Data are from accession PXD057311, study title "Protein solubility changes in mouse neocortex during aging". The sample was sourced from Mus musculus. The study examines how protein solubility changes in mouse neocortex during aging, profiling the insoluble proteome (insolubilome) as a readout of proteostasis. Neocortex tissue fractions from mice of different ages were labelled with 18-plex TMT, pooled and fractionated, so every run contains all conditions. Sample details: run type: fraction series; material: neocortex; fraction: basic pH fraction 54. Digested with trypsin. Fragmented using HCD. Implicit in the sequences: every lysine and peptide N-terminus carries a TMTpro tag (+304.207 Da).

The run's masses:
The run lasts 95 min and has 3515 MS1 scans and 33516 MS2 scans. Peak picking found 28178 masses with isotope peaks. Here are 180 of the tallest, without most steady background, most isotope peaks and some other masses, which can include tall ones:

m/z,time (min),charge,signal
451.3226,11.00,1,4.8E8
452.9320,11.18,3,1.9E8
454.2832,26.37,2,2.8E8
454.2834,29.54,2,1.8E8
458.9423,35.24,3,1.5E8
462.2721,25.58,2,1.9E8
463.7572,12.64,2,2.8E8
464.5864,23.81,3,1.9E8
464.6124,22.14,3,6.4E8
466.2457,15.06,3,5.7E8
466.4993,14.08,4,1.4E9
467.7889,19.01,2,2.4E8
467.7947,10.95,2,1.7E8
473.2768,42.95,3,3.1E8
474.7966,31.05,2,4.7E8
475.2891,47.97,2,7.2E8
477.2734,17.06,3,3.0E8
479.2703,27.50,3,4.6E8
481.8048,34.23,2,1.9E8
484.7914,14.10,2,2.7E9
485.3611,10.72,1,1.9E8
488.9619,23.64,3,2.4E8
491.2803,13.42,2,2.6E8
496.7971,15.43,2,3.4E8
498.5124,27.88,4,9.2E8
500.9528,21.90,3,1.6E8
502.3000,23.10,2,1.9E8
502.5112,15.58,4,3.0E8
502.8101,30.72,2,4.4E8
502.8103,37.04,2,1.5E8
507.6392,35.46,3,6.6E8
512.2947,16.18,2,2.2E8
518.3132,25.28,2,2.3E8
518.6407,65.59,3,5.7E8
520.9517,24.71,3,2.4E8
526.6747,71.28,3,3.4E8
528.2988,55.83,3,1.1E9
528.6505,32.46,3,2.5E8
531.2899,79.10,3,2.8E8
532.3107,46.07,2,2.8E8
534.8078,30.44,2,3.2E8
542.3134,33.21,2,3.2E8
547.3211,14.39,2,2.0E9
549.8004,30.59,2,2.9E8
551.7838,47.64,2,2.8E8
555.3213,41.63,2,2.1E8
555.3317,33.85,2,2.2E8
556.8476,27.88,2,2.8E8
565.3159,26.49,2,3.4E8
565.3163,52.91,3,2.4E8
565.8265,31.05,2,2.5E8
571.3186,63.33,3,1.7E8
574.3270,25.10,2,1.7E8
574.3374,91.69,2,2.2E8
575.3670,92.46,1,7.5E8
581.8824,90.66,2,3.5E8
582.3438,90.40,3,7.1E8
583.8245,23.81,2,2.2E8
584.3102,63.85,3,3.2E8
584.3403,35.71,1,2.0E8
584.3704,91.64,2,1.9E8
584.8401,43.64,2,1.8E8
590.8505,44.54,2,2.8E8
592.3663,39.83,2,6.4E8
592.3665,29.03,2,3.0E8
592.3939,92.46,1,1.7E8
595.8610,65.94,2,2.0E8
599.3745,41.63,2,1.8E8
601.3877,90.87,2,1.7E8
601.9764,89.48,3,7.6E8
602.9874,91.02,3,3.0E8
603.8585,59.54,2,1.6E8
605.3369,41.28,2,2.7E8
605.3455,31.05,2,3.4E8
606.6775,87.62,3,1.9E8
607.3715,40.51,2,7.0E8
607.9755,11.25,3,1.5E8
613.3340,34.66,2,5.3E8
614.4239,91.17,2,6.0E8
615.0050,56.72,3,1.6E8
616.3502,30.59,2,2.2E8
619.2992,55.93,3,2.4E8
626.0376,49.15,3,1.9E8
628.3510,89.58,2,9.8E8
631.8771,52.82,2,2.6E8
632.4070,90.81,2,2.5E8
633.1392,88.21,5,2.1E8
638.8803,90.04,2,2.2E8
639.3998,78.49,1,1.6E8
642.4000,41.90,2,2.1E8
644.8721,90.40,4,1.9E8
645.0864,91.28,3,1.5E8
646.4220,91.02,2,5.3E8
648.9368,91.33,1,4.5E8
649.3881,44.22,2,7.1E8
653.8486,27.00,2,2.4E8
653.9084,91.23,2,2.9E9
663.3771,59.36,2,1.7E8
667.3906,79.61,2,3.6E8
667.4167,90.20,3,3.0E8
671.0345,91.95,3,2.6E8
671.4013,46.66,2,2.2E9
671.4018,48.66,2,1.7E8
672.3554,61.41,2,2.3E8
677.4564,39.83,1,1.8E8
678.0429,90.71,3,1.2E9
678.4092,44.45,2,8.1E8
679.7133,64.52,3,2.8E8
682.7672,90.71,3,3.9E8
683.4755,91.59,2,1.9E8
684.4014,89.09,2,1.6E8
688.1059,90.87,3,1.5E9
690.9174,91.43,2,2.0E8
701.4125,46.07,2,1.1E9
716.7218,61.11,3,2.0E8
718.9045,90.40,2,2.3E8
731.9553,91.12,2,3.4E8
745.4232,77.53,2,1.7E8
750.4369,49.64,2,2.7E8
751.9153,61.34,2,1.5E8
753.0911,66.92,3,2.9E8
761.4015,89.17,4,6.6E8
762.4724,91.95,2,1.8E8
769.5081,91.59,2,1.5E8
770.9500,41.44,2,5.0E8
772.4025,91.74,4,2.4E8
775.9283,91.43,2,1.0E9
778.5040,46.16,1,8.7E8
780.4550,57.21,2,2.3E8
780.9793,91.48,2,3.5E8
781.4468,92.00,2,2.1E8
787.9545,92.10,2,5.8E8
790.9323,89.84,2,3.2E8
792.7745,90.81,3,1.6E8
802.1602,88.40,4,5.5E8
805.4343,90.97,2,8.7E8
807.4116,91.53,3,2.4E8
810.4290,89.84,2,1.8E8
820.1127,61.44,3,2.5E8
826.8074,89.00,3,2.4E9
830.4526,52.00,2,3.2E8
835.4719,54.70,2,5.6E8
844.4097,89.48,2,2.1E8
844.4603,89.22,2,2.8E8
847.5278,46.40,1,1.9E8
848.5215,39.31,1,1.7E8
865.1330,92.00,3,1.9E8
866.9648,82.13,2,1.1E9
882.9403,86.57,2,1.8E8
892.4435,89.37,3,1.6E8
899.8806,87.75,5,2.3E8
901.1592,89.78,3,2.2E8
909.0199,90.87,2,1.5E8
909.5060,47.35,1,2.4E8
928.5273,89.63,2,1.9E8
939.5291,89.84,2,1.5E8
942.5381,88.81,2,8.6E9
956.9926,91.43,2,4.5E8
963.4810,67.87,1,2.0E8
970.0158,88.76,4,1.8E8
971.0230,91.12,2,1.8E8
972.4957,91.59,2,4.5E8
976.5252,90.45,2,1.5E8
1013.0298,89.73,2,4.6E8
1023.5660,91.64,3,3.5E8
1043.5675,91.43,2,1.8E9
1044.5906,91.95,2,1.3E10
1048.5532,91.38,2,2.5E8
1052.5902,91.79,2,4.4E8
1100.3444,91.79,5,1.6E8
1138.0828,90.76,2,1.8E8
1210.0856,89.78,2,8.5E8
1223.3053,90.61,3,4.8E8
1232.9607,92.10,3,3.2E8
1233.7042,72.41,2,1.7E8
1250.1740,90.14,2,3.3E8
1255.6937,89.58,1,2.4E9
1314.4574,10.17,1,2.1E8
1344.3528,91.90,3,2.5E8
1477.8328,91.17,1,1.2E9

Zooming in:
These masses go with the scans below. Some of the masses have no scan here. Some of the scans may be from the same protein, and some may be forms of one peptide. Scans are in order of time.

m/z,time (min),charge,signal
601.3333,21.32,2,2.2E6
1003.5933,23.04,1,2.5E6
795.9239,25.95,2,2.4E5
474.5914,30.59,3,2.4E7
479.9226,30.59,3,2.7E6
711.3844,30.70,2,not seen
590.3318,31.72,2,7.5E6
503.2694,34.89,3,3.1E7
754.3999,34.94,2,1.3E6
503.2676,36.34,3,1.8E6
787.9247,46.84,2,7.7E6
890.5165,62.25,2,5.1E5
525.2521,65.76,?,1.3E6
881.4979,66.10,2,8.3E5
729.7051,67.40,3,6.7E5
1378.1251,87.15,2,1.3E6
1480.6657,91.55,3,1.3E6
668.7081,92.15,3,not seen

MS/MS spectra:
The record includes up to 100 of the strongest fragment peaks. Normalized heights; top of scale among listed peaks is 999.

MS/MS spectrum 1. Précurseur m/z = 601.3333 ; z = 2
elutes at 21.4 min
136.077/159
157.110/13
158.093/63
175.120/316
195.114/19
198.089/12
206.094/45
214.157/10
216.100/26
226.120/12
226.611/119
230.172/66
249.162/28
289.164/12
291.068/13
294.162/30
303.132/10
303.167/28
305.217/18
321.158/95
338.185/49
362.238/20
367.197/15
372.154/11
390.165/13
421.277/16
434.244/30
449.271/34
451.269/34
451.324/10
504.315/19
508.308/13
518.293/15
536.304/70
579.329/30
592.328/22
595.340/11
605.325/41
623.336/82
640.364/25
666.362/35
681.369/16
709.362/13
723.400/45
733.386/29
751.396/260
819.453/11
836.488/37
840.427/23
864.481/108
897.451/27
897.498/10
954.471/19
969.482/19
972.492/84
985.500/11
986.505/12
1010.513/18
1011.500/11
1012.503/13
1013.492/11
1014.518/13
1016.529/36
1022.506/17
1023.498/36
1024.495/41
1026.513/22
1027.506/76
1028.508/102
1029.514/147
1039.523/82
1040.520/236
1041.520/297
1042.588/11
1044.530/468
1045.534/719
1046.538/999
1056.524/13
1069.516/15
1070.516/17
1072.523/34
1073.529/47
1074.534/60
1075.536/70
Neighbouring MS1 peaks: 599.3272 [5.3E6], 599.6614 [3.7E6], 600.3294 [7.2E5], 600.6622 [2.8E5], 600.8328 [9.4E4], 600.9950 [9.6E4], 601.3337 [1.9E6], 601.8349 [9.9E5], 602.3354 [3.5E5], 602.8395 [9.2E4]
Explained peaks:
175.120: y1
338.185: y2
451.269: y3
579.329: y4
666.362: y5
840.427: y7
362.238: b1
449.271: b2
536.304: b3
623.336: b4
751.396: b5
864.481: b6
157.110: y1-H2O
158.093: y1-NH3
321.158: y2-NH3
434.244: y3-NH3
518.293: b3-H2O
605.325: b4-H2O
733.386: b5-H2O
1010.513: b7-NH3
421.277: a2
508.308: a3
595.340: a4
723.400: a5
836.488: a6
592.328: precursor-H2O 2+
303.132: int. SSQ
390.165: int. SSSQ
136.077: Imm-Y
305.217: tag ion
Possible peptides:
- GSSSQLYR [99%]
Protein: HEAT repeat-containing protein 5B (Heatr5b, Q8C547)

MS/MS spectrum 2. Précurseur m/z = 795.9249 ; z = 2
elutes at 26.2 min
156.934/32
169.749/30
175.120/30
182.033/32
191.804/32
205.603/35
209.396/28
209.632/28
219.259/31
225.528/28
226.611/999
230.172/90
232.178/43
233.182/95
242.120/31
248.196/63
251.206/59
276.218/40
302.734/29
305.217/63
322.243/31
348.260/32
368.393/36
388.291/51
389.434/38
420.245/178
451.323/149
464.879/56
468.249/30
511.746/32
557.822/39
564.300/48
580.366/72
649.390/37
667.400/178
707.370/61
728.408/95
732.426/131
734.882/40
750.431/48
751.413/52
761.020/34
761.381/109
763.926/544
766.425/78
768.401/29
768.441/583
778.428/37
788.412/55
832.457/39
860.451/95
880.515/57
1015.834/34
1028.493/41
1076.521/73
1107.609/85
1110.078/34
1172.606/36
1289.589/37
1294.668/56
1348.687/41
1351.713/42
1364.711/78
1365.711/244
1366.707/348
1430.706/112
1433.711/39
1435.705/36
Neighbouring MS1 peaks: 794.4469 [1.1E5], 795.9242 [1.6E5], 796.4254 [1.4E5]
Explained peaks:
451.323: y1
580.366: y2
667.400: y3
880.515: y5
420.245: b1
564.300: b3
649.390: y3-H2O
1107.609: y8-CH4SO
761.381: b5-CH4SO
860.451: b6-CH4SO
1076.521: b8-CH4SO
763.926: precursor-CH4SO 2+
305.217: tag ion
Possible peptides:
- DSGM[+15.9949]NVSEK [90%]
Protein: Prickle-like protein 2 (Prickle2, Q80Y24)

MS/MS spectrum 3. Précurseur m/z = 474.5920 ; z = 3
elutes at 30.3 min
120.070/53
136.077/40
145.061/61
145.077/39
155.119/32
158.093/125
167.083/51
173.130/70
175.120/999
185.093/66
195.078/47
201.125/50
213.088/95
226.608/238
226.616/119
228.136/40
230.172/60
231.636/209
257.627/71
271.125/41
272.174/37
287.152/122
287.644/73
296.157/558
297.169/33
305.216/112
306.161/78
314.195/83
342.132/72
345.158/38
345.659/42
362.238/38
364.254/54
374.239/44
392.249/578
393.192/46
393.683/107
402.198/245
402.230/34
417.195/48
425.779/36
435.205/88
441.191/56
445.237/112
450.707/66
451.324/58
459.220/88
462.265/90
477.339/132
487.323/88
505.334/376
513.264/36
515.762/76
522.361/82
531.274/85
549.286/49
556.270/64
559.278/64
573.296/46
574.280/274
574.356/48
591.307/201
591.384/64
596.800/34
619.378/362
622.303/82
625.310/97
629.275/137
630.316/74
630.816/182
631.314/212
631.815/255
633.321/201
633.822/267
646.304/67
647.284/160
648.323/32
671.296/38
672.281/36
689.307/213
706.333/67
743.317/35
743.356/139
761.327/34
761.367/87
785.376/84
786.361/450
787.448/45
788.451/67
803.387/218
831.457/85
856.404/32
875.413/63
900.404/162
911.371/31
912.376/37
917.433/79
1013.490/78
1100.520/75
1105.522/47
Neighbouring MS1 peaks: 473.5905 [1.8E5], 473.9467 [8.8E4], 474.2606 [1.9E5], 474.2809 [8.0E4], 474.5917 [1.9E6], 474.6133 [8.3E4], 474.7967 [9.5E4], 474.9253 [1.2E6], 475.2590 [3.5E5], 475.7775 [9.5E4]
Explained peaks:
175.120: y1
462.265: y3
231.636: y3 2+
591.307: y4
296.157: y4 2+
706.333: y5
803.387: y6
402.198: y6 2+
917.433: y7
459.220: y7 2+
515.762: y8 2+
392.249: b1
505.334: b2
619.378: b3
831.457: b5
158.093: y1-NH3
314.195: y2-NH3
445.237: y3-NH3
573.296: y4-H2O
574.280: y4-NH3
287.152: y4-H2O 2+
287.644: y4-NH3 2+
689.307: y5-NH3
345.158: y5-NH3 2+
785.376: y6-H2O
786.361: y6-NH3
393.192: y6-H2O 2+
393.683: y6-NH3 2+
900.404: y7-NH3
450.707: y7-NH3 2+
1013.490: y8-NH3
487.323: b2-H2O
364.254: a1
477.339: a2
591.384: a3
185.093: int. PD-CO
213.088: int. PD
228.136: int. LN
342.132: int. PDE
417.195: int. EMR
629.275: int. PDEMR
305.216: tag ion
Possible peptides:
- SLNPDEMRR [99%]
Protein: Importin subunit alpha-5 (Kpna1, Q60960)

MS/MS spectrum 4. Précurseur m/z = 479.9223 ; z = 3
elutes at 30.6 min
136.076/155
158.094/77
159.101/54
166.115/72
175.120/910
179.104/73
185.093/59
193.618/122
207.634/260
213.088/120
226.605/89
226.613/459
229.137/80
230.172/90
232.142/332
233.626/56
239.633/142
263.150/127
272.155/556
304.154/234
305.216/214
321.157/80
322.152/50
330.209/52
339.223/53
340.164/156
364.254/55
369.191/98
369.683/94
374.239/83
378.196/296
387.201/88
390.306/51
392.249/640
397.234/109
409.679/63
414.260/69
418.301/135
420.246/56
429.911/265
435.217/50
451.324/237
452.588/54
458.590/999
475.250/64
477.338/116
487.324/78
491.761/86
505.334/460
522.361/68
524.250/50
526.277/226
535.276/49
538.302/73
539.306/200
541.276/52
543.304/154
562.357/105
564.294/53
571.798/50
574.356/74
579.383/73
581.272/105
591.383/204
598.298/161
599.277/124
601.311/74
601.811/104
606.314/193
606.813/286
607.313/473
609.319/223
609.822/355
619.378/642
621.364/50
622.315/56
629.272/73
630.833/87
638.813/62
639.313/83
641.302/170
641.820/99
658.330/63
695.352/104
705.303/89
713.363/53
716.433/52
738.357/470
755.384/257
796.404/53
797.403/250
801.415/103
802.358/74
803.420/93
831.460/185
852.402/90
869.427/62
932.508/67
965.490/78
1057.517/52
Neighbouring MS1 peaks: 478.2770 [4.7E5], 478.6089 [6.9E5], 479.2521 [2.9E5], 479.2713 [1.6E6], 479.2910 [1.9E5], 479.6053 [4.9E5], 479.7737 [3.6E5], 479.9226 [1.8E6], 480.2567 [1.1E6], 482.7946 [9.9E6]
Against scan 3, this peptide measures about 15.99 Da heavier. Recurring here: scan 3's b1, b2, b3, b5 and y1. Moved by the same mass, divided by the ion's charge: that scan's y3 2+ to 239.633, y4 2+ to 304.154.
Explained peaks:
175.120: y1
166.115: y2 2+
239.633: y3 2+
304.154: y4 2+
392.249: b1
505.334: b2
619.378: b3
716.433: b4
831.460: b5
158.094: y1-NH3
414.260: y3-CH4SO
207.634: y3-CH4SO 2+
543.304: y4-CH4SO
272.155: y4-CH4SO 2+
658.330: y5-CH4SO
705.303: y5-NH3
755.384: y6-CH4SO
802.358: y6-NH3
869.427: y7-CH4SO
487.324: b2-H2O
364.254: a1
477.338: a2
591.383: a3
458.590: precursor-CH4SO 3+
305.216: tag ion
Possible peptides:
- SLNPDEM[+15.9949]RR [99%]
Protein: Importin subunit alpha-5 (Kpna1, Q60960)

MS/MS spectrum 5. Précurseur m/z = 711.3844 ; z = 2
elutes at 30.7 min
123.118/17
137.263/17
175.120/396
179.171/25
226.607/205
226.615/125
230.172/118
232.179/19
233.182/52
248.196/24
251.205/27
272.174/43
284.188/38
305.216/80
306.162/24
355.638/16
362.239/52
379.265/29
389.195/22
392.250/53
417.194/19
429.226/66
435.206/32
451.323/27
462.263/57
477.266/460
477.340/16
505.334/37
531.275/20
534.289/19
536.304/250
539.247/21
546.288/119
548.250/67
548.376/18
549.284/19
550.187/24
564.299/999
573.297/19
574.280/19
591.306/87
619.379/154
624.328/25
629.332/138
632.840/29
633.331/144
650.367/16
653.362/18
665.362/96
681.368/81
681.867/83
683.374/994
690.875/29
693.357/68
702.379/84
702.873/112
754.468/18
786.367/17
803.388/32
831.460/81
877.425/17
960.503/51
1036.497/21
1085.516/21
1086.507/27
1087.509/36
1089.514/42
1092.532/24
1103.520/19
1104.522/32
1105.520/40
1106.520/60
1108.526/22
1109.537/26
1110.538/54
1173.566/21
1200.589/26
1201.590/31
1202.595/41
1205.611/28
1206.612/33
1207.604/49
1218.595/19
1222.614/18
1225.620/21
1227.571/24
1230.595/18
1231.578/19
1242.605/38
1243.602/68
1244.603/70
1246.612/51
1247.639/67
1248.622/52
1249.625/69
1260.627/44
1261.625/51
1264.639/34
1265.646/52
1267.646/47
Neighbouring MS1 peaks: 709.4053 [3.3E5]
The same neutral mass as scan 3, in a different charge state and at about the same time. Shared peaks include scan 3's b1, b2, b3, b5, y1, y3, y4 and y6.
Explained peaks:
175.120: y1
462.263: y3
591.306: y4
803.388: y6
392.250: b1
505.334: b2
619.379: b3
831.460: b5
960.503: b6
1247.639: b8
624.328: b8 2+
573.297: y4-H2O
574.280: y4-NH3
786.367: y6-NH3
477.340: a2
702.379: precursor-H2O 2+
702.873: precursor-NH3 2+
305.216: tag ion
Possible peptides:
- SLNPDEMRR [99%]
Protein: Importin subunit alpha-5 (Kpna1, Q60960)

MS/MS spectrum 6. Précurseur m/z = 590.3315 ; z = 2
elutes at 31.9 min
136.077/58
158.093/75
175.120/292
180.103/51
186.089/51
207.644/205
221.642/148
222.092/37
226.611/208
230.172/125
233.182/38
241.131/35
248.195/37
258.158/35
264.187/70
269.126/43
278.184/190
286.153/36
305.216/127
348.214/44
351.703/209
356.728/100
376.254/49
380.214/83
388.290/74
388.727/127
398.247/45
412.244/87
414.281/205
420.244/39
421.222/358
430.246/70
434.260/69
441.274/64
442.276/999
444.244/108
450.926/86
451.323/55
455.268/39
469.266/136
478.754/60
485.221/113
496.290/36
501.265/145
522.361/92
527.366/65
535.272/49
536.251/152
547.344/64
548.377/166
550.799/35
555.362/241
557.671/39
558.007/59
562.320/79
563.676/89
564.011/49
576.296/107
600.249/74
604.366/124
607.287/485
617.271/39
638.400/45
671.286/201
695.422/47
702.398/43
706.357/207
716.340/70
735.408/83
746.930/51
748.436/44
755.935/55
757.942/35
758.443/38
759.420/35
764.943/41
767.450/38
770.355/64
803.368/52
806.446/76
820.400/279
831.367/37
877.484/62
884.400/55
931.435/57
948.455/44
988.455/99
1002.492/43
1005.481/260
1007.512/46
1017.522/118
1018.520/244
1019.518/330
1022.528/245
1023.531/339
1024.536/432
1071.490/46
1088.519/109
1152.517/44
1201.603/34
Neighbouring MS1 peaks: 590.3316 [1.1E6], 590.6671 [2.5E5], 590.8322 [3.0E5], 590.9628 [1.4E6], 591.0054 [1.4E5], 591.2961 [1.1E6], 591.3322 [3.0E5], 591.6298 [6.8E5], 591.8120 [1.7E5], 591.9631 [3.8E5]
Explained peaks:
175.120: y1
576.296: y5
376.254: b1
604.366: b3
735.408: b4
806.446: b5
877.484: b6
158.093: y1-NH3
286.153: y2-NH3
305.216: tag ion
Possible peptides:
- AVEMAAQR [90%]
Protein: Glycerol-3-phosphate phosphatase (Pgp, Q8CHP8)
Probable second peptide in the scan: HIM[+15.9949]GQNVADYM[+15.9949]R, 3+, precursor 590.96. Ions: y3 485.221, b2 555.362, y4 600.249, y5 671.286, b3 702.398, b4 759.420, y6 770.355, y7 884.400

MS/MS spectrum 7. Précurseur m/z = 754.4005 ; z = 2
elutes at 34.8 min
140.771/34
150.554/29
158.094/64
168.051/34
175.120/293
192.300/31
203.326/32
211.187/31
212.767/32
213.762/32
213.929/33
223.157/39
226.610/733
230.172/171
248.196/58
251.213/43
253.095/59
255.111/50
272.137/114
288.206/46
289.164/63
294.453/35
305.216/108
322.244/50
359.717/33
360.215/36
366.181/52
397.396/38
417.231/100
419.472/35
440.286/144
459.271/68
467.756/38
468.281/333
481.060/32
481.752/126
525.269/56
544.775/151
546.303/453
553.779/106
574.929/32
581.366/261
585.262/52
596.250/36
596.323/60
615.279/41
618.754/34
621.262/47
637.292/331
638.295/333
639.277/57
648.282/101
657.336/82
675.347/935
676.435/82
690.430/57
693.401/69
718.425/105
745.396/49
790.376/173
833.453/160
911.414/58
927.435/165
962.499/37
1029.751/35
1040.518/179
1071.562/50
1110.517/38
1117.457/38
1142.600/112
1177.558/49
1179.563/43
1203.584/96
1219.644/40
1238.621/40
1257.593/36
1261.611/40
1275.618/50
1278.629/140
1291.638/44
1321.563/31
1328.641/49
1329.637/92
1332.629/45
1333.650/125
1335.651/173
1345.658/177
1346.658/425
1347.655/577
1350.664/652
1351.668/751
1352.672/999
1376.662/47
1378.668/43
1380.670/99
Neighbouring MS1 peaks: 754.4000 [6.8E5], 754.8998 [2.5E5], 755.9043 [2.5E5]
Explained peaks:
175.120: y1
289.164: y2
459.271: y4
546.303: y5
675.347: y6
790.376: y7
927.435: y8
1040.518: y9
468.281: b1
581.366: b2
718.425: b3
833.453: b4
962.499: b5
481.752: b5 2+
525.269: b6 2+
553.779: b7 2+
1219.644: b8
158.094: y1-NH3
272.137: y2-NH3
657.336: y6-H2O
544.775: b7-H2O 2+
440.286: a1
690.430: a3
745.396: precursor-H2O 2+
366.181: int. LHD
305.216: tag ion
Possible peptides:
- YLHDESGLNR [99%]
Protein: Septin-2 (Septin2, P42208)

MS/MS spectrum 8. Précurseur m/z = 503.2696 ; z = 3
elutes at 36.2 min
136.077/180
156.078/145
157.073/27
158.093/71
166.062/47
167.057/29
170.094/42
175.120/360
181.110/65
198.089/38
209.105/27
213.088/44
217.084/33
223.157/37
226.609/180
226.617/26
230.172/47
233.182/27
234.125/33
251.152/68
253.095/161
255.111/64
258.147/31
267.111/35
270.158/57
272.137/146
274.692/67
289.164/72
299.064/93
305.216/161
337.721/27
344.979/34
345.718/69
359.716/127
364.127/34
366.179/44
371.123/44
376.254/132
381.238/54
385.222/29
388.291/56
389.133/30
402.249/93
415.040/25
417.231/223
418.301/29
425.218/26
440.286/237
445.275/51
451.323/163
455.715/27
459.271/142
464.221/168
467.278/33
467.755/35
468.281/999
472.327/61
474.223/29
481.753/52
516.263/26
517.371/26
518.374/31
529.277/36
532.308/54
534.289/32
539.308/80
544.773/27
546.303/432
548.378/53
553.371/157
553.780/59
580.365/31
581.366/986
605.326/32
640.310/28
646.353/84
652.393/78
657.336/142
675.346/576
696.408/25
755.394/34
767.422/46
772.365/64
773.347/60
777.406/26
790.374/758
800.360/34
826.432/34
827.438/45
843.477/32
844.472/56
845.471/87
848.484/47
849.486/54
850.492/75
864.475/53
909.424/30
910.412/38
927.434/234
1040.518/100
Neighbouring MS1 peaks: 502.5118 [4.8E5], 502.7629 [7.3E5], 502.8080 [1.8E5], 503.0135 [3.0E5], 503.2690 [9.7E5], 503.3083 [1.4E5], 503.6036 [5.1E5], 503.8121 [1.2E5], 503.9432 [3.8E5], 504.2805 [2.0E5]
Same neutral mass as scan 7, in a different charge state. The peaks in common include scan 7's y1, y2, y4, y5, y6, y7, y8 and y9.
Explained peaks:
175.120: y1
289.164: y2
402.249: y3
459.271: y4
546.303: y5
675.346: y6
790.374: y7
927.434: y8
464.221: y8 2+
1040.518: y9
468.281: b1
581.366: b2
359.716: b3 2+
417.231: b4 2+
481.753: b5 2+
553.780: b7 2+
158.093: y1-NH3
272.137: y2-NH3
385.222: y3-NH3
529.277: y5-NH3
657.336: y6-H2O
772.365: y7-H2O
773.347: y7-NH3
909.424: y8-H2O
910.412: y8-NH3
516.263: b6-H2O 2+
544.773: b7-H2O 2+
440.286: a1
553.371: a2
217.084: int. ES
223.157: int. LH-CO
251.152: int. LH
253.095: int. HD
258.147: int. SGL
366.179: int. LHD
389.133: int. DESG
136.077: Imm-Y
305.216: tag ion
Possible peptides:
- YLHDESGLNR [99%]
Protein: Septin-2 (Septin2, P42208)

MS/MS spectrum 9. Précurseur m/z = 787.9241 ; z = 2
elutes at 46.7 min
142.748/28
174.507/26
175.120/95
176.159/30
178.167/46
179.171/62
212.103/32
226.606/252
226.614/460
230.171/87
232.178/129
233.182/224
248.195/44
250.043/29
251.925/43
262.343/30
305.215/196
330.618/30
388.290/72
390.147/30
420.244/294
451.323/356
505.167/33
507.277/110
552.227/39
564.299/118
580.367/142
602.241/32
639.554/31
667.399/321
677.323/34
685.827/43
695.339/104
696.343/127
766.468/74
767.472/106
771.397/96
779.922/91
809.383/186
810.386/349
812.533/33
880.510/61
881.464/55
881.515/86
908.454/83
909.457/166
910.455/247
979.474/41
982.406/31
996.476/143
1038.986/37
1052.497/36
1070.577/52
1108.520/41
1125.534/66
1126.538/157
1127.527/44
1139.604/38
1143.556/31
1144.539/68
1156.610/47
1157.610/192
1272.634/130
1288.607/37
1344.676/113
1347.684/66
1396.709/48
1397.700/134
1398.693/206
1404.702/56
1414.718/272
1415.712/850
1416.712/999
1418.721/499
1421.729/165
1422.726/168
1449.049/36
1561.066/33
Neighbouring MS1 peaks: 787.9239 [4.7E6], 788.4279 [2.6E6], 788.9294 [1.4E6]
Relative to scan 2, this peptide measures about 16.00 Da lighter. Recurring here: scan 2's b1, b3, y1, y2, y3 and y5.
Explained peaks:
451.323: y1
580.367: y2
667.399: y3
766.468: y4
880.510: y5
420.244: b1
507.277: b2
564.299: b3
695.339: b4
809.383: b5
908.454: b6
677.323: b4-H2O
305.215: tag ion
Possible peptides:
- DSGMNVSEK [99%]
Protein: Prickle-like protein 2 (Prickle2, Q80Y24)

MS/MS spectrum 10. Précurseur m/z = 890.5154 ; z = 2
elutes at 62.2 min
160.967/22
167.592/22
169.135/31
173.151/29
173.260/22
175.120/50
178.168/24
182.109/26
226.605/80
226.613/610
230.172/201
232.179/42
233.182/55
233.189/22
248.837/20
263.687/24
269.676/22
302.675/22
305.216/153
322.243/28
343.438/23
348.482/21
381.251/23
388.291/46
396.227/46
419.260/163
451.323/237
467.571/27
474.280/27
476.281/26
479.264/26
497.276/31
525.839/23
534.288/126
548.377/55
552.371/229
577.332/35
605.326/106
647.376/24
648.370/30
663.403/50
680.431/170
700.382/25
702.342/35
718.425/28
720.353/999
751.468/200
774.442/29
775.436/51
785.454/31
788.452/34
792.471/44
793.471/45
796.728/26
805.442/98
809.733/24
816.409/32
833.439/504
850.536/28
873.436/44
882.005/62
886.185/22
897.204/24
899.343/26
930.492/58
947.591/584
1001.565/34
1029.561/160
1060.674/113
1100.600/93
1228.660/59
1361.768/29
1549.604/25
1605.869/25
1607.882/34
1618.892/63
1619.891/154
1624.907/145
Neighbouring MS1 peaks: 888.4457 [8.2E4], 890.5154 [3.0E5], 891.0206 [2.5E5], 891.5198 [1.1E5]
Explained peaks:
451.323: y1
552.371: y2
680.431: y3
751.468: y4
850.536: y5
947.591: y6
1060.674: y7
1361.768: y10
419.260: b1
476.281: b2
605.326: b3
720.353: b4
833.439: b5
930.492: b6
1029.561: b7
1100.600: b8
1228.660: b9
663.403: y3-NH3
702.342: b4-H2O
816.409: b5-NH3
577.332: a3
805.442: a5
1001.565: a7
882.005: precursor-NH3 2+
381.251: int. IPVA
396.227: int. PVAQ
497.276: int. PVAQT
305.216: tag ion
Possible peptides:
- NGEDIPVAQTK [99%]
Protein: Receptor-type tyrosine-protein phosphatase kappa (Ptprk, P35822)

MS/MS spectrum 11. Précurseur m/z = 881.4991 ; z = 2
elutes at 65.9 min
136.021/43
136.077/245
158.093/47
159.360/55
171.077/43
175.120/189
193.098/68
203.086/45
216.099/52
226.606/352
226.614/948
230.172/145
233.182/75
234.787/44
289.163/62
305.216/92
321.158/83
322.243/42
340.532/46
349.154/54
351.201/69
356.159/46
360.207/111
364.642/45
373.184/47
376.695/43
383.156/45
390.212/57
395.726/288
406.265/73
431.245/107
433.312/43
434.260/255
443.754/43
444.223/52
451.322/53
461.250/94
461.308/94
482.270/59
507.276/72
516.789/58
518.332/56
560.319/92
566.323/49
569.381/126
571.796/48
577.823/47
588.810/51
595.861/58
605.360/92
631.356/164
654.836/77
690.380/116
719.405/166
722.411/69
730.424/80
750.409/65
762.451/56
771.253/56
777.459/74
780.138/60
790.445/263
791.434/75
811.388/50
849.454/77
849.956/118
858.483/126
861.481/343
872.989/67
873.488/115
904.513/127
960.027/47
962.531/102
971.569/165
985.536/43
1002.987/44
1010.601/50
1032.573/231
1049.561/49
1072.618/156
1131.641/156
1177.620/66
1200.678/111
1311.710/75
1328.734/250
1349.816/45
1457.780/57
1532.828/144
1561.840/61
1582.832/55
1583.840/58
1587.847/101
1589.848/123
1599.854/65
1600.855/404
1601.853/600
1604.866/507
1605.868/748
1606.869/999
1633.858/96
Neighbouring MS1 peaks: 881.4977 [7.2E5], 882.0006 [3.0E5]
Explained peaks:
175.120: y1
289.163: y3
390.212: y4
461.250: y5
560.319: y6
631.356: y7
730.424: y8
858.483: y9
971.569: y10
1072.618: y11
1200.678: y12
1328.734: y13
434.260: b1
690.380: b3
791.434: b4
904.513: b5
1032.573: b6
1131.641: b7
158.093: y1-NH3
373.184: y4-NH3
444.223: y5-NH3
1311.710: y13-NH3
406.265: a1
872.989: precursor-NH3 2+
216.099: int. TGG
305.216: tag ion
873.488: precursor-NH3 2+ iso1
Possible peptides:
- EQQTLQVAVATGGR [99%]
Protein: Hexokinase-3 (Hk3, Q3TRM8)
Probable second peptide in the scan: GVGSNAATSQMAGGYS, 2+, precursor 881.43. Ions: y4 383.156, b2 461.308, b3 518.332, b4 605.360, b5 719.405, b6 790.445, b7 861.481, b8 962.531, b9 1049.561, b10 1177.620

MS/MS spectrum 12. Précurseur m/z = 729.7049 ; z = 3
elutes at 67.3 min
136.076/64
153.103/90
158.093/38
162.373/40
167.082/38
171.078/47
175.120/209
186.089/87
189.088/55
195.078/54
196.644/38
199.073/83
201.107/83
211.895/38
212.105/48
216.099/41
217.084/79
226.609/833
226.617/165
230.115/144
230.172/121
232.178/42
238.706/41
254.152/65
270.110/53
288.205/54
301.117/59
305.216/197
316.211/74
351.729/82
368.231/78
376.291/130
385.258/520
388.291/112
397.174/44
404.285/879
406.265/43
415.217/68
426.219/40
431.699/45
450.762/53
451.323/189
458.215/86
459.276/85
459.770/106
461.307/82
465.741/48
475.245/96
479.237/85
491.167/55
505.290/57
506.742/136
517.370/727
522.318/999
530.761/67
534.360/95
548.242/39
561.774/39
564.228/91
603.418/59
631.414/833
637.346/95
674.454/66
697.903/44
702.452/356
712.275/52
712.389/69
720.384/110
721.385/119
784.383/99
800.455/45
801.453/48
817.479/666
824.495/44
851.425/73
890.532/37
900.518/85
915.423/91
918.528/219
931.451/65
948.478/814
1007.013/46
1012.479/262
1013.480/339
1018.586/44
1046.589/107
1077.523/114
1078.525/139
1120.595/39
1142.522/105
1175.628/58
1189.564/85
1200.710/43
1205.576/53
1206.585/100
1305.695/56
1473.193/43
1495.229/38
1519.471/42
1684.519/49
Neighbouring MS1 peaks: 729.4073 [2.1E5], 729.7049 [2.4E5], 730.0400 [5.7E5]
Explained peaks:
175.120: y1
288.205: y2
385.258: y3
522.318: y4
637.346: y5
784.383: y6
915.423: y7
458.215: y7 2+
1012.479: y8
506.742: y8 2+
404.285: b1
517.370: b2
631.414: b3
702.452: b4
817.479: b5
918.528: b6
1046.589: b7
1175.628: b8
158.093: y1-NH3
368.231: y3-NH3
505.290: y4-NH3
720.384: y6-CH4SO
851.425: y7-CH4SO
426.219: y7-CH4SO 2+
948.478: y8-CH4SO
1077.523: y9-CH4SO
1205.576: y10-CH4SO
800.455: b5-NH3
900.518: b6-H2O
376.291: a1
603.418: a3
674.454: a4
890.532: a6
1018.586: a7
186.089: int. NA
189.088: int. DT-CO
199.073: int. DT-H2O
212.105: int. TQ-H2O
217.084: int. DT
230.115: int. TQ
301.117: int. NAD
491.167: int. PMM[+15.9949]D
305.216: tag ion
1078.525: y9-CH4SO iso1
Possible peptides:
- VLNADTQEPMM[+15.9949]DHPLR [95%]
- VLNADTQEPM[+15.9949]MDHPLR [5%]
Positional isomers that this scan does not fully resolve.
Protein: Amyloid-beta A4 precursor protein-binding family A member 1 (Apba1, B2RUJ5)

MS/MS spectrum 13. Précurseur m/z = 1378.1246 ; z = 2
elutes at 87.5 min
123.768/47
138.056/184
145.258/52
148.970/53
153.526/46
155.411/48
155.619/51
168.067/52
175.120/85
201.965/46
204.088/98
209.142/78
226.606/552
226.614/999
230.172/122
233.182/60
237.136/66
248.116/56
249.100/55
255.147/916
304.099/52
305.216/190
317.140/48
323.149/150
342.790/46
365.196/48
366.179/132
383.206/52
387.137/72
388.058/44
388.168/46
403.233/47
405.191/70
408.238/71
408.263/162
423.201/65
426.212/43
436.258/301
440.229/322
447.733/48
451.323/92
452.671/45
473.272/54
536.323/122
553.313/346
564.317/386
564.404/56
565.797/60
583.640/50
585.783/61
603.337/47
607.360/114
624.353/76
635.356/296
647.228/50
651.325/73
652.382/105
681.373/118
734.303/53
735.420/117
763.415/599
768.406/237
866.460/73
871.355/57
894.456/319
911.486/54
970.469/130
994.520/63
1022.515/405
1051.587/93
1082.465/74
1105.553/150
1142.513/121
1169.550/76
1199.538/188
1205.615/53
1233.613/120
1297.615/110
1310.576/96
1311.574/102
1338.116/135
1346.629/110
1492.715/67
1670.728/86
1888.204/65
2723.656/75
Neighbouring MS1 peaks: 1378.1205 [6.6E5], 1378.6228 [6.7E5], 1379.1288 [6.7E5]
Explained peaks:
255.147: y2
383.206: y3
440.229: y4
553.313: y5
624.353: y6
681.373: y7
768.406: y8
970.469: y10
1142.513: y12
1199.538: y13
436.258: b1
564.317: b2
635.356: b3
763.415: b4
894.456: b5
1022.515: b6
1169.550: b7
1297.615: b8
237.136: y2-H2O
365.196: y3-H2O
366.179: y3-NH3
423.201: y4-NH3
1310.576: y14-NH3
1105.553: b7-CH4SO
1233.613: b8-CH4SO
1492.715: b10-CH4SO
408.263: a1
536.323: a2
607.360: a3
735.420: a4
866.460: a5
994.520: a6
323.149: int. GQH
388.168: int. QMQ
305.216: tag ion
1311.574: y14-NH3 iso1
Possible peptides:
- MQAQMQM[+15.9949]QMQGGDSDSGALGQHV [99%]
Protein: Septin-2 (Septin2, P42208)

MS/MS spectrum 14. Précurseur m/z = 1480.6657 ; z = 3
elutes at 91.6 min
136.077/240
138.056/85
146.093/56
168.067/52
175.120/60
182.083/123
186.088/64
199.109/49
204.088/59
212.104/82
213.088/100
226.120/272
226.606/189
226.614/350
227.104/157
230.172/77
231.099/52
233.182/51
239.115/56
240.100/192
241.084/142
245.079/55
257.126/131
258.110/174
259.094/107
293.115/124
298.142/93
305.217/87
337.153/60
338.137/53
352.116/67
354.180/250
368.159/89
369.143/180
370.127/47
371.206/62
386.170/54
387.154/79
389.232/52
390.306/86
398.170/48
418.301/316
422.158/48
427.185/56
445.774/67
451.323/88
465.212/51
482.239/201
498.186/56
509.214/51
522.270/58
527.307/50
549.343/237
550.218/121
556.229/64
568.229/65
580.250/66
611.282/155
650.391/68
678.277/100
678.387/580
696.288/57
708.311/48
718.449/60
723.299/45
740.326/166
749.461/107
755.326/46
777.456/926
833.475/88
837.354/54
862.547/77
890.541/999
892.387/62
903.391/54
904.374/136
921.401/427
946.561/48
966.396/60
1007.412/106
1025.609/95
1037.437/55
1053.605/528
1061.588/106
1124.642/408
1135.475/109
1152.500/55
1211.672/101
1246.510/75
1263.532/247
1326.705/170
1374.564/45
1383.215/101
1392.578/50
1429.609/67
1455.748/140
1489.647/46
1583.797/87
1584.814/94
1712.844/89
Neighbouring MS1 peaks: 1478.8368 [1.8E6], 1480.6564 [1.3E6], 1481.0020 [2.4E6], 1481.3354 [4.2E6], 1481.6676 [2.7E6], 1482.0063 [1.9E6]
Explained peaks:
182.083: y1
568.229: y4
696.288: y5
921.401: y7
1429.609: y11
418.301: b1
549.343: b2
678.387: b3
777.456: b4
890.541: b5
1053.605: b6
1124.642: b7
1211.672: b8
1326.705: b9
1455.748: b10
1583.797: b11
1712.844: b12
293.115: y2-H2O
422.158: y3-H2O
550.218: y4-H2O
678.277: y5-H2O
903.391: y7-H2O
904.374: y7-NH3
1263.532: y21-NH3 2+
390.306: a1
650.391: a3
749.461: a4
862.547: a5
1025.609: a6
186.088: int. GQ
199.109: int. EP-CO
213.088: int. TE-H2O
226.120: int. QP
227.104: int. EP
231.099: int. TE
240.100: int. EQ-H2O
241.084: int. EE-H2O
245.079: int. DE
257.126: int. QQ
258.110: int. EQ
259.094: int. EE
298.142: int. PEA
354.180: int. QQP
368.159: int. QQE-H2O
369.143: int. EQE-H2O
386.170: int. QQE
387.154: int. EQE
427.185: int. EPEA
482.239: int. QQPQ
509.214: int. HDQQ
556.229: int. PEAEE
611.282: int. PQQQE
740.326: int. PQQQEE
136.077: Imm-Y
305.217: tag ion
1584.814: b11 iso1
Possible peptides:
- LMEVLYASDEQEGQTEEPEAEEQAHDQQPQQQEEY [99%]
Protein: Microtubule-associated protein RP/EB family member 2 (Mapre2, Q8R001)

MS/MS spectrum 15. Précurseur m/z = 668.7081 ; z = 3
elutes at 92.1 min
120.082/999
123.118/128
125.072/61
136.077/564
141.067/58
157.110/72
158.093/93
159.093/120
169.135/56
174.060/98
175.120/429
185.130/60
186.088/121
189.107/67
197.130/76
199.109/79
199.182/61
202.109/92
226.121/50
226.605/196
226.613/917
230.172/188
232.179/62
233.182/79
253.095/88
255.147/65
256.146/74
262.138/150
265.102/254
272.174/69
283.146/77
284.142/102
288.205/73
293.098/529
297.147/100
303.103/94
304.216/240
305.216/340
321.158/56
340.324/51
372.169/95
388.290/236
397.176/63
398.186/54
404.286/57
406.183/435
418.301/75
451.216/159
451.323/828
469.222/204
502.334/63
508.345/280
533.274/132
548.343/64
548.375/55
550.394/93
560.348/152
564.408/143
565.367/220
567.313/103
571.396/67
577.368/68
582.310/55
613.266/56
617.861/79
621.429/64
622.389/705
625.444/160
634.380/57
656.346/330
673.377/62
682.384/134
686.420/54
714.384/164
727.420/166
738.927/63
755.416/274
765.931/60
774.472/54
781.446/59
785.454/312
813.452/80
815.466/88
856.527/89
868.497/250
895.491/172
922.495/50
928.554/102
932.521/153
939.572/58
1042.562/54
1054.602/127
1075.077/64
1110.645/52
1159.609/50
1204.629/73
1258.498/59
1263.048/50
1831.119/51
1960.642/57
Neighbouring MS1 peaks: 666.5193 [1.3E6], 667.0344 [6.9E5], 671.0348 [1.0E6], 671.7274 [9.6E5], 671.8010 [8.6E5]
Explained peaks:
175.120: y1
727.420: y5
939.572: y7
1054.602: y8
567.313: b2
714.384: b3
813.452: b4
533.274: b6 2+
157.110: y1-H2O
158.093: y1-NH3
321.158: y2-NH3
785.454: a4
120.082: Imm-F
136.077: Imm-Y
305.216: tag ion
Possible peptides:
- FDFVHDLVLYLYR [80%]
Protein: Clathrin heavy chain 1 (Cltc, Q68FD5), if the peptide is right

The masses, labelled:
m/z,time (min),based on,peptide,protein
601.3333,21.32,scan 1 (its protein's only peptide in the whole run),GSSSQLYR,Heatr5b (rests on one peptide)
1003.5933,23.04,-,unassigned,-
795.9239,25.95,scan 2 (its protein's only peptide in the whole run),DSGM[+15.9949]NVSEK,Prickle2 (rests on one peptide)
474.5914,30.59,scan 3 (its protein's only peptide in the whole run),SLNPDEMRR,Kpna1 (rests on one peptide)
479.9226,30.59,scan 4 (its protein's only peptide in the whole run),SLNPDEM[+15.9949]RR,Kpna1 (rests on one peptide)
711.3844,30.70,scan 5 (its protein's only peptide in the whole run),SLNPDEMRR,Kpna1 (rests on one peptide)
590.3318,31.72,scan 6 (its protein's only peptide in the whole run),AVEMAAQR,Pgp (rests on one peptide)
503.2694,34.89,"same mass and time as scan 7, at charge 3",YLHDESGLNR,Septin2
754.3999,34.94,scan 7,YLHDESGLNR,Septin2
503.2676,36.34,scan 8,YLHDESGLNR,Septin2
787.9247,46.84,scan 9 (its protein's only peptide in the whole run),DSGMNVSEK,Prickle2 (rests on one peptide)
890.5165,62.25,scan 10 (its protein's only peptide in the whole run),NGEDIPVAQTK,Ptprk (rests on one peptide)
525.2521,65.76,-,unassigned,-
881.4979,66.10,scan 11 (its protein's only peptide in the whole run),EQQTLQVAVATGGR,Hk3 (rests on one peptide)
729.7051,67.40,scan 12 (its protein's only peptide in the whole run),VLNADTQEPMM[+15.9949]DHPLR (site uncertain),Apba1 (rests on one peptide)
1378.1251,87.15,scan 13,MQAQMQM[+15.9949]QMQGGDSDSGALGQHV,Septin2
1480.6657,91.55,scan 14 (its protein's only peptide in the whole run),LMEVLYASDEQEGQTEEPEAEEQAHDQQPQQQEEY,Mapre2 (rests on one peptide)
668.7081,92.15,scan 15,FDFVHDLVLYLYR (uncertain),"Cltc, if the peptide is right"

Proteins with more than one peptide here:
- Scans 7, 8 and 13: 2 peptides of Septin-2 (Septin2, P42208). These scans cover residues 129-138 and 339-361 of its 361 residues.